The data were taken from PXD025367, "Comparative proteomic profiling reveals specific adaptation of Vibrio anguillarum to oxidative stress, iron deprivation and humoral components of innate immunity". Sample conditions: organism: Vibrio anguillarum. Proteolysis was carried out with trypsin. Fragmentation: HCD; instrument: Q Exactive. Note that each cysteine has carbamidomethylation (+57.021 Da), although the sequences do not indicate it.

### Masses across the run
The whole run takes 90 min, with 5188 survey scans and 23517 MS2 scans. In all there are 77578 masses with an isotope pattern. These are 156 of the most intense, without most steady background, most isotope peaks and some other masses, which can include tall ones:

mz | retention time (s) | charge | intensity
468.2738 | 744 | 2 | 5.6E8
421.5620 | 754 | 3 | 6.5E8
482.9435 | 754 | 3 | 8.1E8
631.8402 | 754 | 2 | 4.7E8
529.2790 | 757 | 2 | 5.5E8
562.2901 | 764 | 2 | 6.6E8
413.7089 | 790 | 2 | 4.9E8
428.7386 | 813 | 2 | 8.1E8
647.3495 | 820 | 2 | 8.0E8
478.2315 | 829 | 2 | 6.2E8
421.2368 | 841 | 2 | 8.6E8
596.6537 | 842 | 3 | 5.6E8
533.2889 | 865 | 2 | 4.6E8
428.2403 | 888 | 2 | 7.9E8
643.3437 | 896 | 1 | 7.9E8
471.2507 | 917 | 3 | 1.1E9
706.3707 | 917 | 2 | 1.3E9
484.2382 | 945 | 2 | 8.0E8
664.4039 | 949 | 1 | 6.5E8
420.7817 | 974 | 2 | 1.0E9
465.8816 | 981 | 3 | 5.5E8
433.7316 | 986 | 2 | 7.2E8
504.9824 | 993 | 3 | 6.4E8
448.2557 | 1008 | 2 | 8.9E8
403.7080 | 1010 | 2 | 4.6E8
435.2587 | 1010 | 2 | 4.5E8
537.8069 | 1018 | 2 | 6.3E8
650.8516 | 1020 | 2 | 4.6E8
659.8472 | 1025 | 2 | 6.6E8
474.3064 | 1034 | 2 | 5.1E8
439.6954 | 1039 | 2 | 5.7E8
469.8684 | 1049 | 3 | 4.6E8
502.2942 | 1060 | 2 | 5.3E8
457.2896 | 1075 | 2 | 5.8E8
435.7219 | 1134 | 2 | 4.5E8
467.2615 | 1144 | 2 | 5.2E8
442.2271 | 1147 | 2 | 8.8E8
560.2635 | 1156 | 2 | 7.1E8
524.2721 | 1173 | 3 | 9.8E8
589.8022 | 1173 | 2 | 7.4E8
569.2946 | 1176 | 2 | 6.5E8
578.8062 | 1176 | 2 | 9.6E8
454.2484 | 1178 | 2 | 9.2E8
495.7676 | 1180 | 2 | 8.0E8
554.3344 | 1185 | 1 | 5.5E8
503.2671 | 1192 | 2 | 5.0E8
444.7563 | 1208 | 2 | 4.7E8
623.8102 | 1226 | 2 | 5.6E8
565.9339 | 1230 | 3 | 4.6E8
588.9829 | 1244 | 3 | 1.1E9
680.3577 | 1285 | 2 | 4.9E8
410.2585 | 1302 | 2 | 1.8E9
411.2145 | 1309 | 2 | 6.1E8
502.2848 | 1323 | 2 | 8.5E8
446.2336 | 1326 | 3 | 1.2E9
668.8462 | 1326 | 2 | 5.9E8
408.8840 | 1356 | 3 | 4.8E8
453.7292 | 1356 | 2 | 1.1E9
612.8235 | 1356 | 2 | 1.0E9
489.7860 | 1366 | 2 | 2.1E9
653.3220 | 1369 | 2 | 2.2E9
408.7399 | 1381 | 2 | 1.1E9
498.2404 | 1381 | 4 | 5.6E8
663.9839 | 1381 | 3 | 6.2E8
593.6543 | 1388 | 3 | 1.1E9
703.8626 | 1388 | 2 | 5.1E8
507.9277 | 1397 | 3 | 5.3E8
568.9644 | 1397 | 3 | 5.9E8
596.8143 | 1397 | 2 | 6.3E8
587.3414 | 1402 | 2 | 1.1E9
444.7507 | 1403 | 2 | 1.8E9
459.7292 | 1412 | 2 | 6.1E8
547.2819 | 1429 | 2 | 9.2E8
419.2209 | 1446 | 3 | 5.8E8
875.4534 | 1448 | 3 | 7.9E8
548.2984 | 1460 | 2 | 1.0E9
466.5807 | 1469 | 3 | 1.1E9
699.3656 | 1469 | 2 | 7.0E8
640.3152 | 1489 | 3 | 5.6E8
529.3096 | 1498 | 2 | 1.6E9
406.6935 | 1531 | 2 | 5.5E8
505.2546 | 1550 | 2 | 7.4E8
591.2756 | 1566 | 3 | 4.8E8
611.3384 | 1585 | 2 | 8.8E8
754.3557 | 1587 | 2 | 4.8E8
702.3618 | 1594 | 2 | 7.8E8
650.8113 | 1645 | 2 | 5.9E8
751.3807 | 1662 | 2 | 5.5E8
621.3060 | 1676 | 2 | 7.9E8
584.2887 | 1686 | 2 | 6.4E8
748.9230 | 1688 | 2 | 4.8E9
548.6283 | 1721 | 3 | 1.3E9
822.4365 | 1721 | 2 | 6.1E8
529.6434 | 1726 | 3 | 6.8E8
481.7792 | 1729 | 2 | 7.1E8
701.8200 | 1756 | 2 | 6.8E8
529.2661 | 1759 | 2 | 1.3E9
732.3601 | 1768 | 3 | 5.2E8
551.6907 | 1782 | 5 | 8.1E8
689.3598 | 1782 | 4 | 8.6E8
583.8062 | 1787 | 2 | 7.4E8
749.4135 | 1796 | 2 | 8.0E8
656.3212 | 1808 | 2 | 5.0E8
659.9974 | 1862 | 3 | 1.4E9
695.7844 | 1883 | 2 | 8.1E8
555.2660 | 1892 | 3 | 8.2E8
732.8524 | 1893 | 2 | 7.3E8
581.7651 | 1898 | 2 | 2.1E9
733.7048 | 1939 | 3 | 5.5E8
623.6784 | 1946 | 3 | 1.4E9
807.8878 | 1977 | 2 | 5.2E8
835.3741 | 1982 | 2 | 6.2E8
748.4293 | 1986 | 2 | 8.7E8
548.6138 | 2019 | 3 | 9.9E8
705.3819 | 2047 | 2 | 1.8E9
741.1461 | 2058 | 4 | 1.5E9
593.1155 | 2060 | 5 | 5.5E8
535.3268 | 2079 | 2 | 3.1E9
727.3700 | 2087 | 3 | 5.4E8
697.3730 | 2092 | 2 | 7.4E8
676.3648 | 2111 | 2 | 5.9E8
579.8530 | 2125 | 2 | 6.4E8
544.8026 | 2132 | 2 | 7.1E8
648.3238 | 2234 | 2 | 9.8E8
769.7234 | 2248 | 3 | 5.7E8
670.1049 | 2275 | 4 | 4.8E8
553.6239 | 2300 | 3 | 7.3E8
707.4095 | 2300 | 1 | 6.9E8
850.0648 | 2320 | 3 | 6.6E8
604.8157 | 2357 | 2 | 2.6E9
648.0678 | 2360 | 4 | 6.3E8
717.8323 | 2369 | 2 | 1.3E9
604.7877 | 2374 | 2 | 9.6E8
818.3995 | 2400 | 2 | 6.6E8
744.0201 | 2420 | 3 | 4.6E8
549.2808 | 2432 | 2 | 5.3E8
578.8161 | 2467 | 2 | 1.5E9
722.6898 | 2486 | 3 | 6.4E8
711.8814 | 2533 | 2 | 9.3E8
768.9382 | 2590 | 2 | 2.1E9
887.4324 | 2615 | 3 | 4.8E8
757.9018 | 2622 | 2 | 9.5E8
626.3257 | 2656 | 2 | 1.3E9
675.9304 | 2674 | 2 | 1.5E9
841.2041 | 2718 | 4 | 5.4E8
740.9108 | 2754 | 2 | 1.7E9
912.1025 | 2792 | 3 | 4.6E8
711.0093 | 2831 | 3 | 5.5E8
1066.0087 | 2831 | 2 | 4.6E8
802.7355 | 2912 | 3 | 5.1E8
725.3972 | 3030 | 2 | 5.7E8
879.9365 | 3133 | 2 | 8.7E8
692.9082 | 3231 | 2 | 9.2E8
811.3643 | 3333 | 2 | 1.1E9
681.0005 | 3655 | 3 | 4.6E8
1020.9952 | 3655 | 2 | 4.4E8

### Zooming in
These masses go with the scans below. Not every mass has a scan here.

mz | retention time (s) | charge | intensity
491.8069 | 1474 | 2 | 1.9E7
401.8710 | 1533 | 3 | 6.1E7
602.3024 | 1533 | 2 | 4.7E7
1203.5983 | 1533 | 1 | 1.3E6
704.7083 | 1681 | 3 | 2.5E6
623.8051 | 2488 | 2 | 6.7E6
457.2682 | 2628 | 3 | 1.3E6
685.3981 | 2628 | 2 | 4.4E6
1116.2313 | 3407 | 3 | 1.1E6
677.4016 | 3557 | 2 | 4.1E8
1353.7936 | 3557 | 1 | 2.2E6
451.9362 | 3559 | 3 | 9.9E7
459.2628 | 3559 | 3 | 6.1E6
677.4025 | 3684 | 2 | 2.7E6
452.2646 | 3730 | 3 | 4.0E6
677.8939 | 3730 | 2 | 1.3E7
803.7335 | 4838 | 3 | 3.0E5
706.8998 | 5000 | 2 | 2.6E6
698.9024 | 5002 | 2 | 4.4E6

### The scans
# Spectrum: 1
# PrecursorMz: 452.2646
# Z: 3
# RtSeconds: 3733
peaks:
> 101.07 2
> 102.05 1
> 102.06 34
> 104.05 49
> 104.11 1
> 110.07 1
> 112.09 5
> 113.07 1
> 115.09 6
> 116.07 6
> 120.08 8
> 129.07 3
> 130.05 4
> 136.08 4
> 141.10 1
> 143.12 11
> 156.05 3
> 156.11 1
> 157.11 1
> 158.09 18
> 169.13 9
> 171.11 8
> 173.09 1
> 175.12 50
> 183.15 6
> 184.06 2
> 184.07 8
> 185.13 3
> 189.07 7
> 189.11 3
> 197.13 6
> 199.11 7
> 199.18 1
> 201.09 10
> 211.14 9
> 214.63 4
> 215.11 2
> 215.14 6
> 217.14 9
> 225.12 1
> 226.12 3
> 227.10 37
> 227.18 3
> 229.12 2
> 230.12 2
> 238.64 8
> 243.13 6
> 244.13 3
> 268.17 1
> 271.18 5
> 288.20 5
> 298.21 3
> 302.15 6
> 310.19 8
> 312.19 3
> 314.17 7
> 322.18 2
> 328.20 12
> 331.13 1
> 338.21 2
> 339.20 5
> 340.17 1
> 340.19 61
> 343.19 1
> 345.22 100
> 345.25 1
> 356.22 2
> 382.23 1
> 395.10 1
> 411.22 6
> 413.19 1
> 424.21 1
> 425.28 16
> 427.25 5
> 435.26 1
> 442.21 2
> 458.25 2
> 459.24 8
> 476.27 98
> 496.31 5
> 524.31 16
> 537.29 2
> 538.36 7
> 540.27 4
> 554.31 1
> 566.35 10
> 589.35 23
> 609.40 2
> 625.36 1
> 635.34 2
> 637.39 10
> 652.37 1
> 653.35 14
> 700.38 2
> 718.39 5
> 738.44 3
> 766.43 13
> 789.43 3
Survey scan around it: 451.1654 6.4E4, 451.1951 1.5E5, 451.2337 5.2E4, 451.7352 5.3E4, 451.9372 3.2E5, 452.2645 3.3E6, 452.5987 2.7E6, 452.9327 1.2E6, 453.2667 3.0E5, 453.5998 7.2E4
Assigned peaks: y1 +R (175.12); y2 +L (288.20); y3 +G (345.22); y4 +M (476.27); y4(2+) (238.64); y5 +I (589.35); y6 +E (718.39); y7 +A (789.43); y9(3+) +LI (339.20); b2 +IP (211.14); b3 +Q(+0.98) (340.19); b5 +LI (566.35); b6 +A (637.39); b7 +E (766.43); y1-H2O (157.11); y1-NH3 (158.09); y2-NH3 (271.18); y3-NH3 (328.20); y4-H2O (458.25); y4-NH3 (459.24); y4-NH3(2+) (230.12); y6-H2O (700.38); b3-H2O (322.18); b4-H2O (435.26); a2 (183.15); a3 (312.19); a5 (538.36); a6 (609.40); a7 (738.44); int. GL-CO (143.12); int. GL (171.11); int. AE-CO (173.09); int. IA (185.13); int. MG (189.07); int. PQ(+0.98)-CO (199.11); int. LI-CO (199.18); int. AE (201.09); int. Q(+0.98)L-CO (215.14); int. PQ(+0.98) (227.10); int. LI (227.18); int. Q(+0.98)L (243.13); int. LIA (298.21); int. IMG (302.15); int. IAE (314.17); int. Q(+0.98)LI (356.22); int. Q(+0.98)LIA (427.25); int. PQ(+0.98)LIA (524.31); int. PQ(+0.98)LIAE (653.35); Imm-E (102.06); Imm-M (104.05); Imm-R-NH3 (112.09)
Candidates:
#1 IPQ(+0.98)LIAEIMGLR	0.98

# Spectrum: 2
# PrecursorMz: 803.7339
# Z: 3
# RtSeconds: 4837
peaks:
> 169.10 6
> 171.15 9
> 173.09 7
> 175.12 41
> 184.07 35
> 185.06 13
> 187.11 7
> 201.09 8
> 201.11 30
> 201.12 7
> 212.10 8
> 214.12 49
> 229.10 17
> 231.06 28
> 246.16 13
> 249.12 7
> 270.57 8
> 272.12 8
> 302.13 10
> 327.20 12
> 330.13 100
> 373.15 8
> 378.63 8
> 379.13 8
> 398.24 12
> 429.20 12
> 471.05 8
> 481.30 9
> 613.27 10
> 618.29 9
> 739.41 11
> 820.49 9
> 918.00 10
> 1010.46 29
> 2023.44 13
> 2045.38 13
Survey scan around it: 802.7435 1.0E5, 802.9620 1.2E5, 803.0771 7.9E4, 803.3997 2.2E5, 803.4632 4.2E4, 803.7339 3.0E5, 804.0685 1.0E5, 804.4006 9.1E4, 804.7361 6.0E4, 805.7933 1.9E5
Assigned peaks: y1 +R (175.12); y2 +A (246.16); y8 (1010.46); b2 +DD (231.06); b3 +V (330.13); b4 +V (429.20); a3 (302.13)
Candidates:
#1 DDVVIPMATETLLMEFEEVAR with an M+1 precursor	0.90

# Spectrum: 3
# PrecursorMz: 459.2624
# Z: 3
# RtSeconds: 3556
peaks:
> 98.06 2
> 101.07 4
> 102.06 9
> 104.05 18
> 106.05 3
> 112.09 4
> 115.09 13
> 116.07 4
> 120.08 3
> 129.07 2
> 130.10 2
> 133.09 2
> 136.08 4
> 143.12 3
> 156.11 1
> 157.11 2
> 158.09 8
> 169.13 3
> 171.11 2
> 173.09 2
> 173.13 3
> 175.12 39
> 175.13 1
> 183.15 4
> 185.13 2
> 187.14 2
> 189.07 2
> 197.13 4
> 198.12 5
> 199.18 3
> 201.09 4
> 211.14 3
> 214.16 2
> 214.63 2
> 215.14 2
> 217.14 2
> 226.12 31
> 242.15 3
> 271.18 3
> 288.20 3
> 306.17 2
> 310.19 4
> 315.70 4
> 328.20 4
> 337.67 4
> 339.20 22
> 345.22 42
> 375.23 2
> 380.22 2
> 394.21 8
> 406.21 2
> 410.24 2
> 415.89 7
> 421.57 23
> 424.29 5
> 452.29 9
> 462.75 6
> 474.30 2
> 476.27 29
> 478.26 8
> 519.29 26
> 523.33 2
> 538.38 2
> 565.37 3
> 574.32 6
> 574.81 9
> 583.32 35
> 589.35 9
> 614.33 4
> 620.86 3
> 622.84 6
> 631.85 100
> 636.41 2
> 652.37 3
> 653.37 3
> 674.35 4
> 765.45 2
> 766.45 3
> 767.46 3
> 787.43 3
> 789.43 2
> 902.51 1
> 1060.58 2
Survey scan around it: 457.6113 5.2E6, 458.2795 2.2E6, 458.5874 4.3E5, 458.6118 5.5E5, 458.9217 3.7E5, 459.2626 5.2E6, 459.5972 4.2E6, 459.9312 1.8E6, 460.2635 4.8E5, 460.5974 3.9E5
Compared with scan 1, the neutral mass is about 20.99 Da heavier. The peaks in common include that scan's b2, y1, y2, y3, y4 and y5. Moved by the same mass: scan 1's b7 to 787.43.
Assigned peaks: y1 +R (175.12); y2 +L (288.20); y3 +G (345.22); y4 +M (476.27); y5 +I (589.35); y7(2+) +AE(+21.98) (406.21); y8(2+) +I (462.75); y9(2+) +L (519.29); y10(2+) +Q (583.32); y11(2+) +P (631.85); y11(3+) (421.57); b2 +IP (211.14); b3 +Q (339.20); b4 +L (452.29); b5 +I (565.37); b6 +A (636.41); b7 +E(+21.98) (787.43); y1-H2O (157.11); y1-NH3 (158.09); y2-NH3 (271.18); y3-NH3 (328.20); y10-H2O(2+) (574.32); y10-NH3(2+) (574.81); y11-H2O(2+) (622.84); a2 (183.15); a4 (424.29); int. GL-CO (143.12); int. GL (171.11); int. IA (185.13); int. MG (189.07); int. PQ-CO (198.12); int. QL-CO (214.16); int. PQ (226.12); int. QL (242.15); int. PQLIA (523.33); int. PQLIAE(+21.98) (674.35); Imm-Q (101.07); Imm-M (104.05); Imm-R-NH3 (112.09)
Candidates:
#1 IPQLIAEIMGLR plus a sodium ion in place of a proton (+21.982 Da), site not determined	0.90

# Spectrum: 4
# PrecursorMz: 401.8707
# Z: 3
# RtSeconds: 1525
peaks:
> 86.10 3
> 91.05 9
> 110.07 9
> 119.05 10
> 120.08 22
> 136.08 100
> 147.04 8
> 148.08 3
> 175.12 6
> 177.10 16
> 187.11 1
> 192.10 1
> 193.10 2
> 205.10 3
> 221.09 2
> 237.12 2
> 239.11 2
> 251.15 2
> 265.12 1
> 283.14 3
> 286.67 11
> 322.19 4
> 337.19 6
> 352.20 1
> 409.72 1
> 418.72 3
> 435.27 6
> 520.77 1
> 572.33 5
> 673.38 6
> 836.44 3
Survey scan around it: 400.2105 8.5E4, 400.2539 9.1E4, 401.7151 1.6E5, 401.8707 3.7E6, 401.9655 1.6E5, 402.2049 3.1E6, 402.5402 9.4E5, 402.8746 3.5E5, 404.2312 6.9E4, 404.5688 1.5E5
Assigned peaks: y1 +R (175.12); y2 +F (322.19); y3 +L (435.27); y4 +H (572.33); y4(2+) (286.67); y5 +T (673.38); y5(2+) (337.19); y6 +Y (836.44); y6(2+) (418.72); y8(2+) +GF (520.77); b2 +YG (221.09); y6-H2O(2+) (409.72); a2 (193.10); int. GF-CO (177.10); int. GF (205.10); int. YT-CO (237.12); int. TH (239.11); int. HL (251.15); int. YT (265.12); int. THL (352.20); Imm-L/I (86.10); Imm-H (110.07); Imm-F (120.08); Imm-Y (136.08)
Candidates:
#1 YGFYTHLFR	0.99

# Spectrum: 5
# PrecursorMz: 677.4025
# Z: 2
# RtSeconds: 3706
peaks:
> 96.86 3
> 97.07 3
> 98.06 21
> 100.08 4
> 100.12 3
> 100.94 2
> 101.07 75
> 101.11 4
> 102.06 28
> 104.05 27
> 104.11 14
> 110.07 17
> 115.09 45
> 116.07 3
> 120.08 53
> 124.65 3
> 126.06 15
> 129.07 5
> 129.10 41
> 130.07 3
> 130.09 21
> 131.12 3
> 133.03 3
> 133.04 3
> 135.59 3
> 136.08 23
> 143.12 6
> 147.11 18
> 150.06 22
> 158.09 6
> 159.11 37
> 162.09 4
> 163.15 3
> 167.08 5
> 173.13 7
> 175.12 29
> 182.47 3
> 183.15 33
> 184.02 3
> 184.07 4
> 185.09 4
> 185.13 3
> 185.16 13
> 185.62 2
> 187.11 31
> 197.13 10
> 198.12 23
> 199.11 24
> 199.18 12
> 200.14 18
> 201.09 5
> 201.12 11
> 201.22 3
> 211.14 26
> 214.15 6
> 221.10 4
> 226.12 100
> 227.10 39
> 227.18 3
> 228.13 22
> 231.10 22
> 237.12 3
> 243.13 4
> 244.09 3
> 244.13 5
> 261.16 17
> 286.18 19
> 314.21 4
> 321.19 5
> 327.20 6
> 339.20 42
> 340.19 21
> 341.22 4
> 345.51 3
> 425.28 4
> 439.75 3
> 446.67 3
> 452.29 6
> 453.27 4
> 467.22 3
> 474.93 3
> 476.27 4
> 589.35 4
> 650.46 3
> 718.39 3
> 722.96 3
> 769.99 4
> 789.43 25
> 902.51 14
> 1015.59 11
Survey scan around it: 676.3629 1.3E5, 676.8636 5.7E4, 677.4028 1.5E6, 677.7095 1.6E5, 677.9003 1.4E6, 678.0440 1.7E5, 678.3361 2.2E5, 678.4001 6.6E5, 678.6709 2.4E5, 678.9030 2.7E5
Compared with scan 1, this peptide measures about 0.98 Da lighter. The peaks in common include that scan's b2, y1, y4, y5, y6 and y7. Shifted by that mass: scan 1's b3 to 339.20.
Assigned peaks: y1 +R (175.12); y4 +MGL (476.27); y5 +I (589.35); y6 +E (718.39); y7 +A (789.43); y8 +I (902.51); y9 +L (1015.59); b2 +IP (211.14); b3 +Q (339.20); b4 +L (452.29); y1-NH3 (158.09); b3-H2O (321.19); a2 (183.15); Imm-Q (101.07); Imm-E (102.06); Imm-M (104.05)
Candidates:
#1 IPQLIAEIMGLR	0.99

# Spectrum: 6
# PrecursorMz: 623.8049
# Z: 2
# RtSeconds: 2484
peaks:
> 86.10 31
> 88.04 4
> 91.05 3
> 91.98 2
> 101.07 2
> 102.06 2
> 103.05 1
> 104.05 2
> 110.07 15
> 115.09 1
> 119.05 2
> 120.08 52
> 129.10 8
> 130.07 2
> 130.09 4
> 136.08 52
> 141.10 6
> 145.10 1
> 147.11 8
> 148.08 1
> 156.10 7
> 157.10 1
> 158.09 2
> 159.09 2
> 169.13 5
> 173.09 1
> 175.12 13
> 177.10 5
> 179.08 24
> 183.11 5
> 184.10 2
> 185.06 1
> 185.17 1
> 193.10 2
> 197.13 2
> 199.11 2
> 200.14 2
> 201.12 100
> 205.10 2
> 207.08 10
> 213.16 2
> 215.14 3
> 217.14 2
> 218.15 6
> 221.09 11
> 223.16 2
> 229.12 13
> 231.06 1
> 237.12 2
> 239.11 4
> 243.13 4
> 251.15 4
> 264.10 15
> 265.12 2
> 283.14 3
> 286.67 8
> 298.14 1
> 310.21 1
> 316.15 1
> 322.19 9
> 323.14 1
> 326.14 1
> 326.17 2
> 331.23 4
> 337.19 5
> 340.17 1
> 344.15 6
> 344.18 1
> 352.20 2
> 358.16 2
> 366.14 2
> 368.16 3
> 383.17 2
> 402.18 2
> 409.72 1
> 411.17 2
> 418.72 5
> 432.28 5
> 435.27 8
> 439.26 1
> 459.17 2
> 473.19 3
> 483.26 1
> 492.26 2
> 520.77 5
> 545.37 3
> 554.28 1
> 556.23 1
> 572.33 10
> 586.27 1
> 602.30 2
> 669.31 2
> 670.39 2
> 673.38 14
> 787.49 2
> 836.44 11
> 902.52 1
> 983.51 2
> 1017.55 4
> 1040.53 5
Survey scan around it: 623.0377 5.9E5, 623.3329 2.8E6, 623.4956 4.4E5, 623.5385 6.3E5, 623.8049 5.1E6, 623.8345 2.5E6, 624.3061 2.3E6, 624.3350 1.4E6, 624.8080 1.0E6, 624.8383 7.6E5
Against scan 4, this peptide measures about 43.00 Da heavier. The peaks in common include scan 4's y3, y4, y4(2+), y5, y5(2+), y6, y6(2+) and y8(2+). Moved by the same mass: scan 4's b2 to 264.10.
Assigned peaks: y1 +R (175.12); y2 +F (322.19); y3 +L (435.27); y4 +H (572.33); y4(2+) (286.67); y5 +T (673.38); y5(2+) (337.19); y6 +Y (836.44); y6(2+) (418.72); y7 +F (983.51); y7(2+) (492.26); y8 +G (1040.53); y8(2+) (520.77); b1 +(+43.01)-Y (207.08); b2 +G (264.10); b3 +F (411.17); y1-NH3 (158.09); y6-H2O(2+) (409.72); y7-H2O(2+) (483.26); b4-H2O (556.23); a1 (179.08); a3 (383.17); int. GF-CO (177.10); int. GF (205.10); int. HL-CO (223.16); int. YT-CO (237.12); int. TH (239.11); int. HL (251.15); int. YT (265.12); int. THL (352.20); int. GFY (368.16); int. YTH (402.18); Imm-L/I (86.10); Imm-H (110.07); Imm-F (120.08); Imm-Y (136.08)
Candidates:
#1 (+43.01)-YGFYTHLFR	0.85
#2 another sequence or form	0.15

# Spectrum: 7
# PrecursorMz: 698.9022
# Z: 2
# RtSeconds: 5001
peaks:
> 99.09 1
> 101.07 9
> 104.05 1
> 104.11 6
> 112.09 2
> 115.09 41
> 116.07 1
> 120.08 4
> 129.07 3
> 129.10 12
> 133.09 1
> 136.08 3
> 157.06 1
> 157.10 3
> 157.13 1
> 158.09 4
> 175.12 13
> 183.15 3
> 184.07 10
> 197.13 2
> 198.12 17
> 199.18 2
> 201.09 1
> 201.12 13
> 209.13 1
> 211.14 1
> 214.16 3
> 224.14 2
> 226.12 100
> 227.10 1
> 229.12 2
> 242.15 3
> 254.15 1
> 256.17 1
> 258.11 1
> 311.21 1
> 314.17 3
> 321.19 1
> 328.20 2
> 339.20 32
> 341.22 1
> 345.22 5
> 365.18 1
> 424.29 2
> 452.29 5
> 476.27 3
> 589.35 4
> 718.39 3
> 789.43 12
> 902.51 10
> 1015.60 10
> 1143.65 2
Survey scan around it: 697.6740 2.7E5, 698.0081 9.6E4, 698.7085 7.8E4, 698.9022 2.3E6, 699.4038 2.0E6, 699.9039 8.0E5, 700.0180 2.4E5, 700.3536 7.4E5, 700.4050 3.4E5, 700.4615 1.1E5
Compared with scan 5, this peptide measures about 43.00 Da heavier. The peaks in common include scan 5's y1, y4, y5, y6, y7, y8 and y9. Moved by the same mass: that scan's b2 to 254.15.
Assigned peaks: y1 +R (175.12); y3 +GL (345.22); y4 +M (476.27); y5 +I (589.35); y6 +E (718.39); y7 +A (789.43); y8 +I (902.51); y9 +L (1015.60); y10 +Q (1143.65); b1 +(+43.01)-I (157.10); b2 +P (254.15); y1-NH3 (158.09); y3-NH3 (328.20); b3-NH3 (365.18); a1 (129.10); int. IAE (314.17); int. PQL (339.20); int. PQLI (452.29); Imm-Q (101.07); Imm-M (104.05); Imm-R-NH3 (112.09)
Candidates:
#1 (+43.01)-IPQLIAEIMGLR	0.90

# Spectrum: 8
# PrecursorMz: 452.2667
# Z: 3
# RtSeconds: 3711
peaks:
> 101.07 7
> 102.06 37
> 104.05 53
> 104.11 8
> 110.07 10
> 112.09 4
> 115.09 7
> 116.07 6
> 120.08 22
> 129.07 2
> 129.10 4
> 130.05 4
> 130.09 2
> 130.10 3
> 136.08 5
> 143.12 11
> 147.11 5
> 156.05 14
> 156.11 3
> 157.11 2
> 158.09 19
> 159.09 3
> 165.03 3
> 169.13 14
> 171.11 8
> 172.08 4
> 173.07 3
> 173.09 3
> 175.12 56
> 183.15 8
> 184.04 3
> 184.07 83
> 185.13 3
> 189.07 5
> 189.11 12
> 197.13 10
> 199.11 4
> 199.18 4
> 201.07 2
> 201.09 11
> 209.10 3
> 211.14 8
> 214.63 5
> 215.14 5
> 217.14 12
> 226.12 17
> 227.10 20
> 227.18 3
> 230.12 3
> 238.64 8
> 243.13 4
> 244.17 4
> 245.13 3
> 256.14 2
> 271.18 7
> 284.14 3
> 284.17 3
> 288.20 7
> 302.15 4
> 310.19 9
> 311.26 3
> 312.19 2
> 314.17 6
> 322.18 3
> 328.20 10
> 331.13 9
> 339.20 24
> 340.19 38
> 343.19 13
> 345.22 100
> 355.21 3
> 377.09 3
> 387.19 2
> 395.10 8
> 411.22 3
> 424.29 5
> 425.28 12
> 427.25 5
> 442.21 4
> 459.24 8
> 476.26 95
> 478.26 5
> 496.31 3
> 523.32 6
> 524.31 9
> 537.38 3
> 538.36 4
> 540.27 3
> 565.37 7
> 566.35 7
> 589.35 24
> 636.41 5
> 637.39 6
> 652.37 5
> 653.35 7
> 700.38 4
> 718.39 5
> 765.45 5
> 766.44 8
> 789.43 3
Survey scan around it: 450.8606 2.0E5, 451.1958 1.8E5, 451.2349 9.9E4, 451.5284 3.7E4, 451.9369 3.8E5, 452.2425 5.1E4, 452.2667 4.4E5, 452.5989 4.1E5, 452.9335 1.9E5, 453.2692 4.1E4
Same precursor as scan 1 and at about the same time. Recurring here: that scan's y2, y3, y4, y4(2+), y5, y6, y7 and y9(3+).
Assigned peaks: y1 +R (175.12); y2 +L (288.20); y3 +G (345.22); y4 +M (476.26); y4(2+) (238.64); y5 +I (589.35); y6 +E (718.39); y7 +A (789.43); y9(3+) +LI (339.20); b2 +IP (211.14); b3 +Q(+0.98) (340.19); b5 +LI (566.35); b6 +A (637.39); b7 +E (766.44); y1-H2O (157.11); y1-NH3 (158.09); y2-NH3 (271.18); y3-NH3 (328.20); y4-NH3 (459.24); y4-NH3(2+) (230.12); y6-H2O (700.38); b3-H2O (322.18); a2 (183.15); a3 (312.19); a5 (538.36); int. GL-CO (143.12); int. GL (171.11); int. AE-CO (173.09); int. IA (185.13); int. MG (189.07); int. PQ(+0.98)-CO (199.11); int. LI-CO (199.18); int. AE (201.09); int. Q(+0.98)L-CO (215.14); int. IM-CO (217.14); int. PQ(+0.98) (227.10); int. LI (227.18); int. Q(+0.98)L (243.13); int. IM (245.13); int. IMG (302.15); int. IAE (314.17); int. Q(+0.98)LIA (427.25); int. PQ(+0.98)LIA (524.31); int. PQ(+0.98)LIAE (653.35); Imm-E (102.06); Imm-M (104.05); Imm-R-NH3 (112.09)
Candidates:
#1 IPQ(+0.98)LIAEIMGLR	0.65
#2 IPQLIAEIMGLR with an M+1 precursor	0.30
Either deamidation, or the instrument picked a heavier isotope.

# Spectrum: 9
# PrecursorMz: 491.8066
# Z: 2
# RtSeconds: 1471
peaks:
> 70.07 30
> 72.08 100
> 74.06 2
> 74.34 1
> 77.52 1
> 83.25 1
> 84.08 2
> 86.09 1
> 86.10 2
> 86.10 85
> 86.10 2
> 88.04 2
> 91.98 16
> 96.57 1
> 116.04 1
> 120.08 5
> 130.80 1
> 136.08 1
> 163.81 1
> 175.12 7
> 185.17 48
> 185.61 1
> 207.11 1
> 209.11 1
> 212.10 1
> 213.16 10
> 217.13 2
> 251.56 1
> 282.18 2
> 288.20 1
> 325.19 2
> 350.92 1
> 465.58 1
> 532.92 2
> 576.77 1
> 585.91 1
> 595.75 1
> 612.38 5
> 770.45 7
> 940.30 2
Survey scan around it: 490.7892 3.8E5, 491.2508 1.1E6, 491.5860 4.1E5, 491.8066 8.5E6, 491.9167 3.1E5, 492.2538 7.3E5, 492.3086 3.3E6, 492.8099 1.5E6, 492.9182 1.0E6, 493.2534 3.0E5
Assigned peaks: nothing assigned
Candidates: not identified

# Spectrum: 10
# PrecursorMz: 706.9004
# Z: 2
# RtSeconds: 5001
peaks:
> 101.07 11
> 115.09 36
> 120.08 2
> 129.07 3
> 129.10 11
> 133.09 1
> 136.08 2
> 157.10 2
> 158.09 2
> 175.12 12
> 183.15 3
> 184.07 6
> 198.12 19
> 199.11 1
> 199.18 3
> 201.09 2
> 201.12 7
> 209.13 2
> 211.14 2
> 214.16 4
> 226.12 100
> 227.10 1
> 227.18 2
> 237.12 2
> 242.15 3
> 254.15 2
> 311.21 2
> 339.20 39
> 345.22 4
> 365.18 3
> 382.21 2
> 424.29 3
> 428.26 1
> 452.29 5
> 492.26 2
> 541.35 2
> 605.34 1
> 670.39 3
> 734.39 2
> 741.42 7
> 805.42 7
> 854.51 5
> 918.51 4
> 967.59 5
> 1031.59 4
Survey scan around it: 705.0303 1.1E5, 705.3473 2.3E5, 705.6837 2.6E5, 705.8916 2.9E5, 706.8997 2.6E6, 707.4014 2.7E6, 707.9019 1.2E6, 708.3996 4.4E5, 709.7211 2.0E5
Compared with scan 7, this peptide measures about 16.00 Da heavier. The peaks in common include scan 7's b1, b2, y1 and y3. Shifted by that mass: scan 7's y4 to 492.26, y5 to 605.34, y6 to 734.39, y7 to 805.42, y8 to 918.51.
Assigned peaks: y1 +R (175.12); y3 +GL (345.22); y4 +M(+15.99) (492.26); y5 +I (605.34); y6 +E (734.39); y7 +A (805.42); y8 +I (918.51); y9 +L (1031.59); b1 +(+43.01)-I (157.10); b2 +P (254.15); b3 +Q (382.21); y1-NH3 (158.09); y4-CH4SO (428.26); y5-CH4SO (541.35); y6-CH4SO (670.39); y7-CH4SO (741.42); y8-CH4SO (854.51); y9-CH4SO (967.59); b3-NH3 (365.18); a1 (129.10); Imm-Q (101.07)
Candidates:
#1 (+43.01)-IPQLIAEIM(+15.99)GLR	0.90

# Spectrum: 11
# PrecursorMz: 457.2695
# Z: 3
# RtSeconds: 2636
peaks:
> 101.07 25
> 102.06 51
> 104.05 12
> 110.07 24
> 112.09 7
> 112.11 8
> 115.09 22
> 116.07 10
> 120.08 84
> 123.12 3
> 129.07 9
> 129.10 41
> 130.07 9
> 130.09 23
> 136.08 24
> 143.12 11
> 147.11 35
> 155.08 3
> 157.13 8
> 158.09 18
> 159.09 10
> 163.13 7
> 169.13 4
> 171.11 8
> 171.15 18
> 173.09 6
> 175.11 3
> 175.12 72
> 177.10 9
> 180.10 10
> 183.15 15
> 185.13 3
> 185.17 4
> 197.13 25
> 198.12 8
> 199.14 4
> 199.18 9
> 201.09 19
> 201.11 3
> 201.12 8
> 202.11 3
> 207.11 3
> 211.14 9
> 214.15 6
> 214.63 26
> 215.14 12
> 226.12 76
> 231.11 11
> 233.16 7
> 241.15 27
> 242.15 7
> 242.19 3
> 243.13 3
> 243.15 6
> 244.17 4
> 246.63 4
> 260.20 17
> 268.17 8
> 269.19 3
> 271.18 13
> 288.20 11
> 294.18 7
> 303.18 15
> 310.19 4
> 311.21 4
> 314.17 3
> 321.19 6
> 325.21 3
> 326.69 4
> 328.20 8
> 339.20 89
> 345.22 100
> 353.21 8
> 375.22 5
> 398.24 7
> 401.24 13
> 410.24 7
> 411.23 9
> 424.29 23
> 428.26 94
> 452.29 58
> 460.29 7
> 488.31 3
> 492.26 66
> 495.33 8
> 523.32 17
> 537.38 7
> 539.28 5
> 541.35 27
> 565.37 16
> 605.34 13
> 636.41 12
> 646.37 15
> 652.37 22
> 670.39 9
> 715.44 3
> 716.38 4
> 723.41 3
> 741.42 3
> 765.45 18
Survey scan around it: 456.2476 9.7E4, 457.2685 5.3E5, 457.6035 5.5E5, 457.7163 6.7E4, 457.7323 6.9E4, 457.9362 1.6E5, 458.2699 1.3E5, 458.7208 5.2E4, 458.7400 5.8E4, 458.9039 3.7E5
Against scan 5, this peptide measures about 16.00 Da heavier. Recurring here: scan 5's b2, b3, b4 and y1. Moved by the same mass: scan 5's y4 to 492.26, y5 to 605.34.
Assigned peaks: y1 +R (175.12); y2 +L (288.20); y3 +G (345.22); y4 +M(+15.99) (492.26); y4(2+) (246.63); y5 +I (605.34); y5(2+) (303.18); b2 +IP (211.14); b3 +Q (339.20); b4 +L (452.29); b5 +I (565.37); b6 +A (636.41); b7 +E (765.45); y1-NH3 (158.09); y2-NH3 (271.18); y3-NH3 (328.20); y4-CH4SO (428.26); y4-CH4SO(2+) (214.63); y5-CH4SO (541.35); y6-CH4SO (670.39); y6-H2O (716.38); y7-CH4SO (741.42); b3-H2O (321.19); a2 (183.15); a3 (311.21); a4 (424.29); a5 (537.38); int. IAE (314.17); int. PQLIA (523.32); int. PQLIAE (652.37); Imm-Q (101.07); Imm-E (102.06); Imm-M (104.05); Imm-R-NH3 (112.09)
Candidates:
#1 IPQLIAEIM(+15.99)GLR	0.99

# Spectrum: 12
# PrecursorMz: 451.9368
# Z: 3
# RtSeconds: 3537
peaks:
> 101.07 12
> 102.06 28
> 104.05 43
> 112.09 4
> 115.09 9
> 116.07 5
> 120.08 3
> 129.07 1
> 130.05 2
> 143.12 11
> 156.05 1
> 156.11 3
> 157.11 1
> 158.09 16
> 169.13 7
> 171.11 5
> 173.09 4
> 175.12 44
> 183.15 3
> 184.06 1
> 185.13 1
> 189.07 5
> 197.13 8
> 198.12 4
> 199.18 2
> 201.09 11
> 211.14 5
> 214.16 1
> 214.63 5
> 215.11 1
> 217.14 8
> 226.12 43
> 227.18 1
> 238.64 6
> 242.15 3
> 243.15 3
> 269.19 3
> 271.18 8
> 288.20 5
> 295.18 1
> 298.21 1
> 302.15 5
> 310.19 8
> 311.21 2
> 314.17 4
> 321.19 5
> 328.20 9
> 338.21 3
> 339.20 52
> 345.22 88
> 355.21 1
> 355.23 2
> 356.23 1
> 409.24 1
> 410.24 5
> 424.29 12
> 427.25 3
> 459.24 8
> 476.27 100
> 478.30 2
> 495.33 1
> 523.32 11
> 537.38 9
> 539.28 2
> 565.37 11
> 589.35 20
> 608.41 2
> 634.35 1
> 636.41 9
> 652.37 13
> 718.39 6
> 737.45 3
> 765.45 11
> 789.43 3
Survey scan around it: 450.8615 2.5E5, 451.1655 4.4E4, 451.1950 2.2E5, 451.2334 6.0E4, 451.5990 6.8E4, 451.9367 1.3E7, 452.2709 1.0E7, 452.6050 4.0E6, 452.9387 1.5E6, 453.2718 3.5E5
The same neutral mass as scan 5, at another charge, but 3 min earlier. The peaks in common include that scan's b2, b3, y1, y4, y5, y6 and y7.
Assigned peaks: y1 +R (175.12); y2 +L (288.20); y3 +G (345.22); y4 +M (476.27); y4(2+) (238.64); y5 +I (589.35); y5(2+) (295.18); y6 +E (718.39); y7 +A (789.43); b2 +IP (211.14); b3 +Q (339.20); b5 +LI (565.37); b6 +A (636.41); b7 +E (765.45); y1-H2O (157.11); y1-NH3 (158.09); y2-NH3 (271.18); y3-NH3 (328.20); y4-NH3 (459.24); b3-H2O (321.19); a2 (183.15); a3 (311.21); a5 (537.38); a6 (608.41); a7 (737.45); int. GL-CO (143.12); int. GL (171.11); int. AE-CO (173.09); int. IA (185.13); int. MG (189.07); int. PQ-CO (198.12); int. LI-CO (199.18); int. AE (201.09); int. QL-CO (214.16); int. PQ (226.12); int. LI (227.18); int. QL (242.15); int. LIA (298.21); int. IMG (302.15); int. IAE (314.17); int. QLI (355.23); int. LIAE (427.25); int. PQLIA (523.32); int. PQLIAE (652.37); Imm-Q (101.07); Imm-E (102.06); Imm-M (104.05); Imm-R-NH3 (112.09)
Candidates:
#1 IPQLIAEIMGLR	0.99

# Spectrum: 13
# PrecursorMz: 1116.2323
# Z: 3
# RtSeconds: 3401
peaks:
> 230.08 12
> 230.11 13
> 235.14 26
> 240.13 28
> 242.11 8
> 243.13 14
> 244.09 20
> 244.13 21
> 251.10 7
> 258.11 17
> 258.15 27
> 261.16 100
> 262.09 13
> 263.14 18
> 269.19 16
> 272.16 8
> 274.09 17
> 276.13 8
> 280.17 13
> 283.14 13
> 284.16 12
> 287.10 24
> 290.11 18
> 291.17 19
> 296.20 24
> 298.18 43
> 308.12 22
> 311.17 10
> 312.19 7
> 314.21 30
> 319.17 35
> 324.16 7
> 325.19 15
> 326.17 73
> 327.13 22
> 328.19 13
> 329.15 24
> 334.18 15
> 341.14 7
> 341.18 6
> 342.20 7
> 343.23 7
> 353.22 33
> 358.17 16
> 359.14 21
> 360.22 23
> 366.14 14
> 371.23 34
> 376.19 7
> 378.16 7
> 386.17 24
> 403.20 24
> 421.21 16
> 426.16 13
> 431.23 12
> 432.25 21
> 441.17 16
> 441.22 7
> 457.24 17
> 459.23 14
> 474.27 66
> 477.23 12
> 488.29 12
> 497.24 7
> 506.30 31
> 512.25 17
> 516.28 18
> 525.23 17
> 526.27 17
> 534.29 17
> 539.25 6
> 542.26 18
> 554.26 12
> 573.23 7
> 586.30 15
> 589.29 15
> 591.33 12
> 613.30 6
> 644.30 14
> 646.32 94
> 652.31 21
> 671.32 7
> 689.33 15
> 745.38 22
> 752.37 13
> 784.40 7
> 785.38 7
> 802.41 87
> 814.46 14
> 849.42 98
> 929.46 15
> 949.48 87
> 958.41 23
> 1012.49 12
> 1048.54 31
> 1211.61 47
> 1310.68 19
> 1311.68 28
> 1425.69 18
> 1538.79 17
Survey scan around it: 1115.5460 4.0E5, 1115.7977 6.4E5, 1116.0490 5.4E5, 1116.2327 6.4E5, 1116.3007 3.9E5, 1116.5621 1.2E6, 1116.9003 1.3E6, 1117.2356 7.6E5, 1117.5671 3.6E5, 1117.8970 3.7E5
Assigned peaks: y2 +NK (261.16); y3 +V (360.22); y4 +N (474.27); y5 +D (589.29); y6 +G (646.32); y7 +V (745.38); y8 +G (802.41); y9 +F (949.48); y10 +V (1048.54); y11 +Y (1211.61); y12 +V (1310.68); y13 +D (1425.69); y14 +L (1538.79); b3 +SLL (314.21); b4 +G (371.23); b5 +Y (534.29); y2-NH3 (244.13); y4-NH3 (457.24); y8-NH3 (785.38); b3-H2O (296.20); b4-H2O (353.22); b5-H2O (516.28); a4 (343.23); a5 (506.30); int. SAL (272.16); int. GDN (287.10); int. GYS-H2O (290.11); int. GYS (308.12); int. LDV (328.19); int. DNV (329.15); int. LGY (334.18); int. LLD (342.20); int. DVY (378.16); int. VGDN (386.17); int. LGYS (421.21); int. DVYV (477.23); y12+i (1311.68)
Candidates:
#1 SLLGYSTSALDQTDDKLLDVYVFGVGDNVNK	0.99

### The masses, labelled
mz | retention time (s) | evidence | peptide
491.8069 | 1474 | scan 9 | unassigned
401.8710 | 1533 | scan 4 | YGFYTHLFR
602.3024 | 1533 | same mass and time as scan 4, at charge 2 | YGFYTHLFR
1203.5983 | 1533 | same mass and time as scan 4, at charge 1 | YGFYTHLFR
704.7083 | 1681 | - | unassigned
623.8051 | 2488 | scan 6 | (+43.01)-YGFYTHLFR
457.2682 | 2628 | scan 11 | IPQLIAEIM(+15.99)GLR
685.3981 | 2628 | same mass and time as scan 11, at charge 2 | IPQLIAEIM(+15.99)GLR
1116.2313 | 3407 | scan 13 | SLLGYSTSALDQTDDKLLDVYVFGVGDNVNK
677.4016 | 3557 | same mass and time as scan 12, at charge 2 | IPQLIAEIMGLR
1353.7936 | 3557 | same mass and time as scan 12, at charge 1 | IPQLIAEIMGLR
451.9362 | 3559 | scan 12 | IPQLIAEIMGLR
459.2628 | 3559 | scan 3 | IPQLIAEIMGLR, carrying a sodium ion in place of a proton (+21.982 Da) at an undetermined site
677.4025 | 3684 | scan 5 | IPQLIAEIMGLR
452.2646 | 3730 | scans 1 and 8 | IPQ(+0.98)LIAEIMGLR
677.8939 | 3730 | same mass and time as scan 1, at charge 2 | IPQ(+0.98)LIAEIMGLR
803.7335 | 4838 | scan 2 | DDVVIPMATETLLMEFEEVAR with an M+1 precursor
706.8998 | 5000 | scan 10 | (+43.01)-IPQLIAEIM(+15.99)GLR
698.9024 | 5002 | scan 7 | (+43.01)-IPQLIAEIMGLR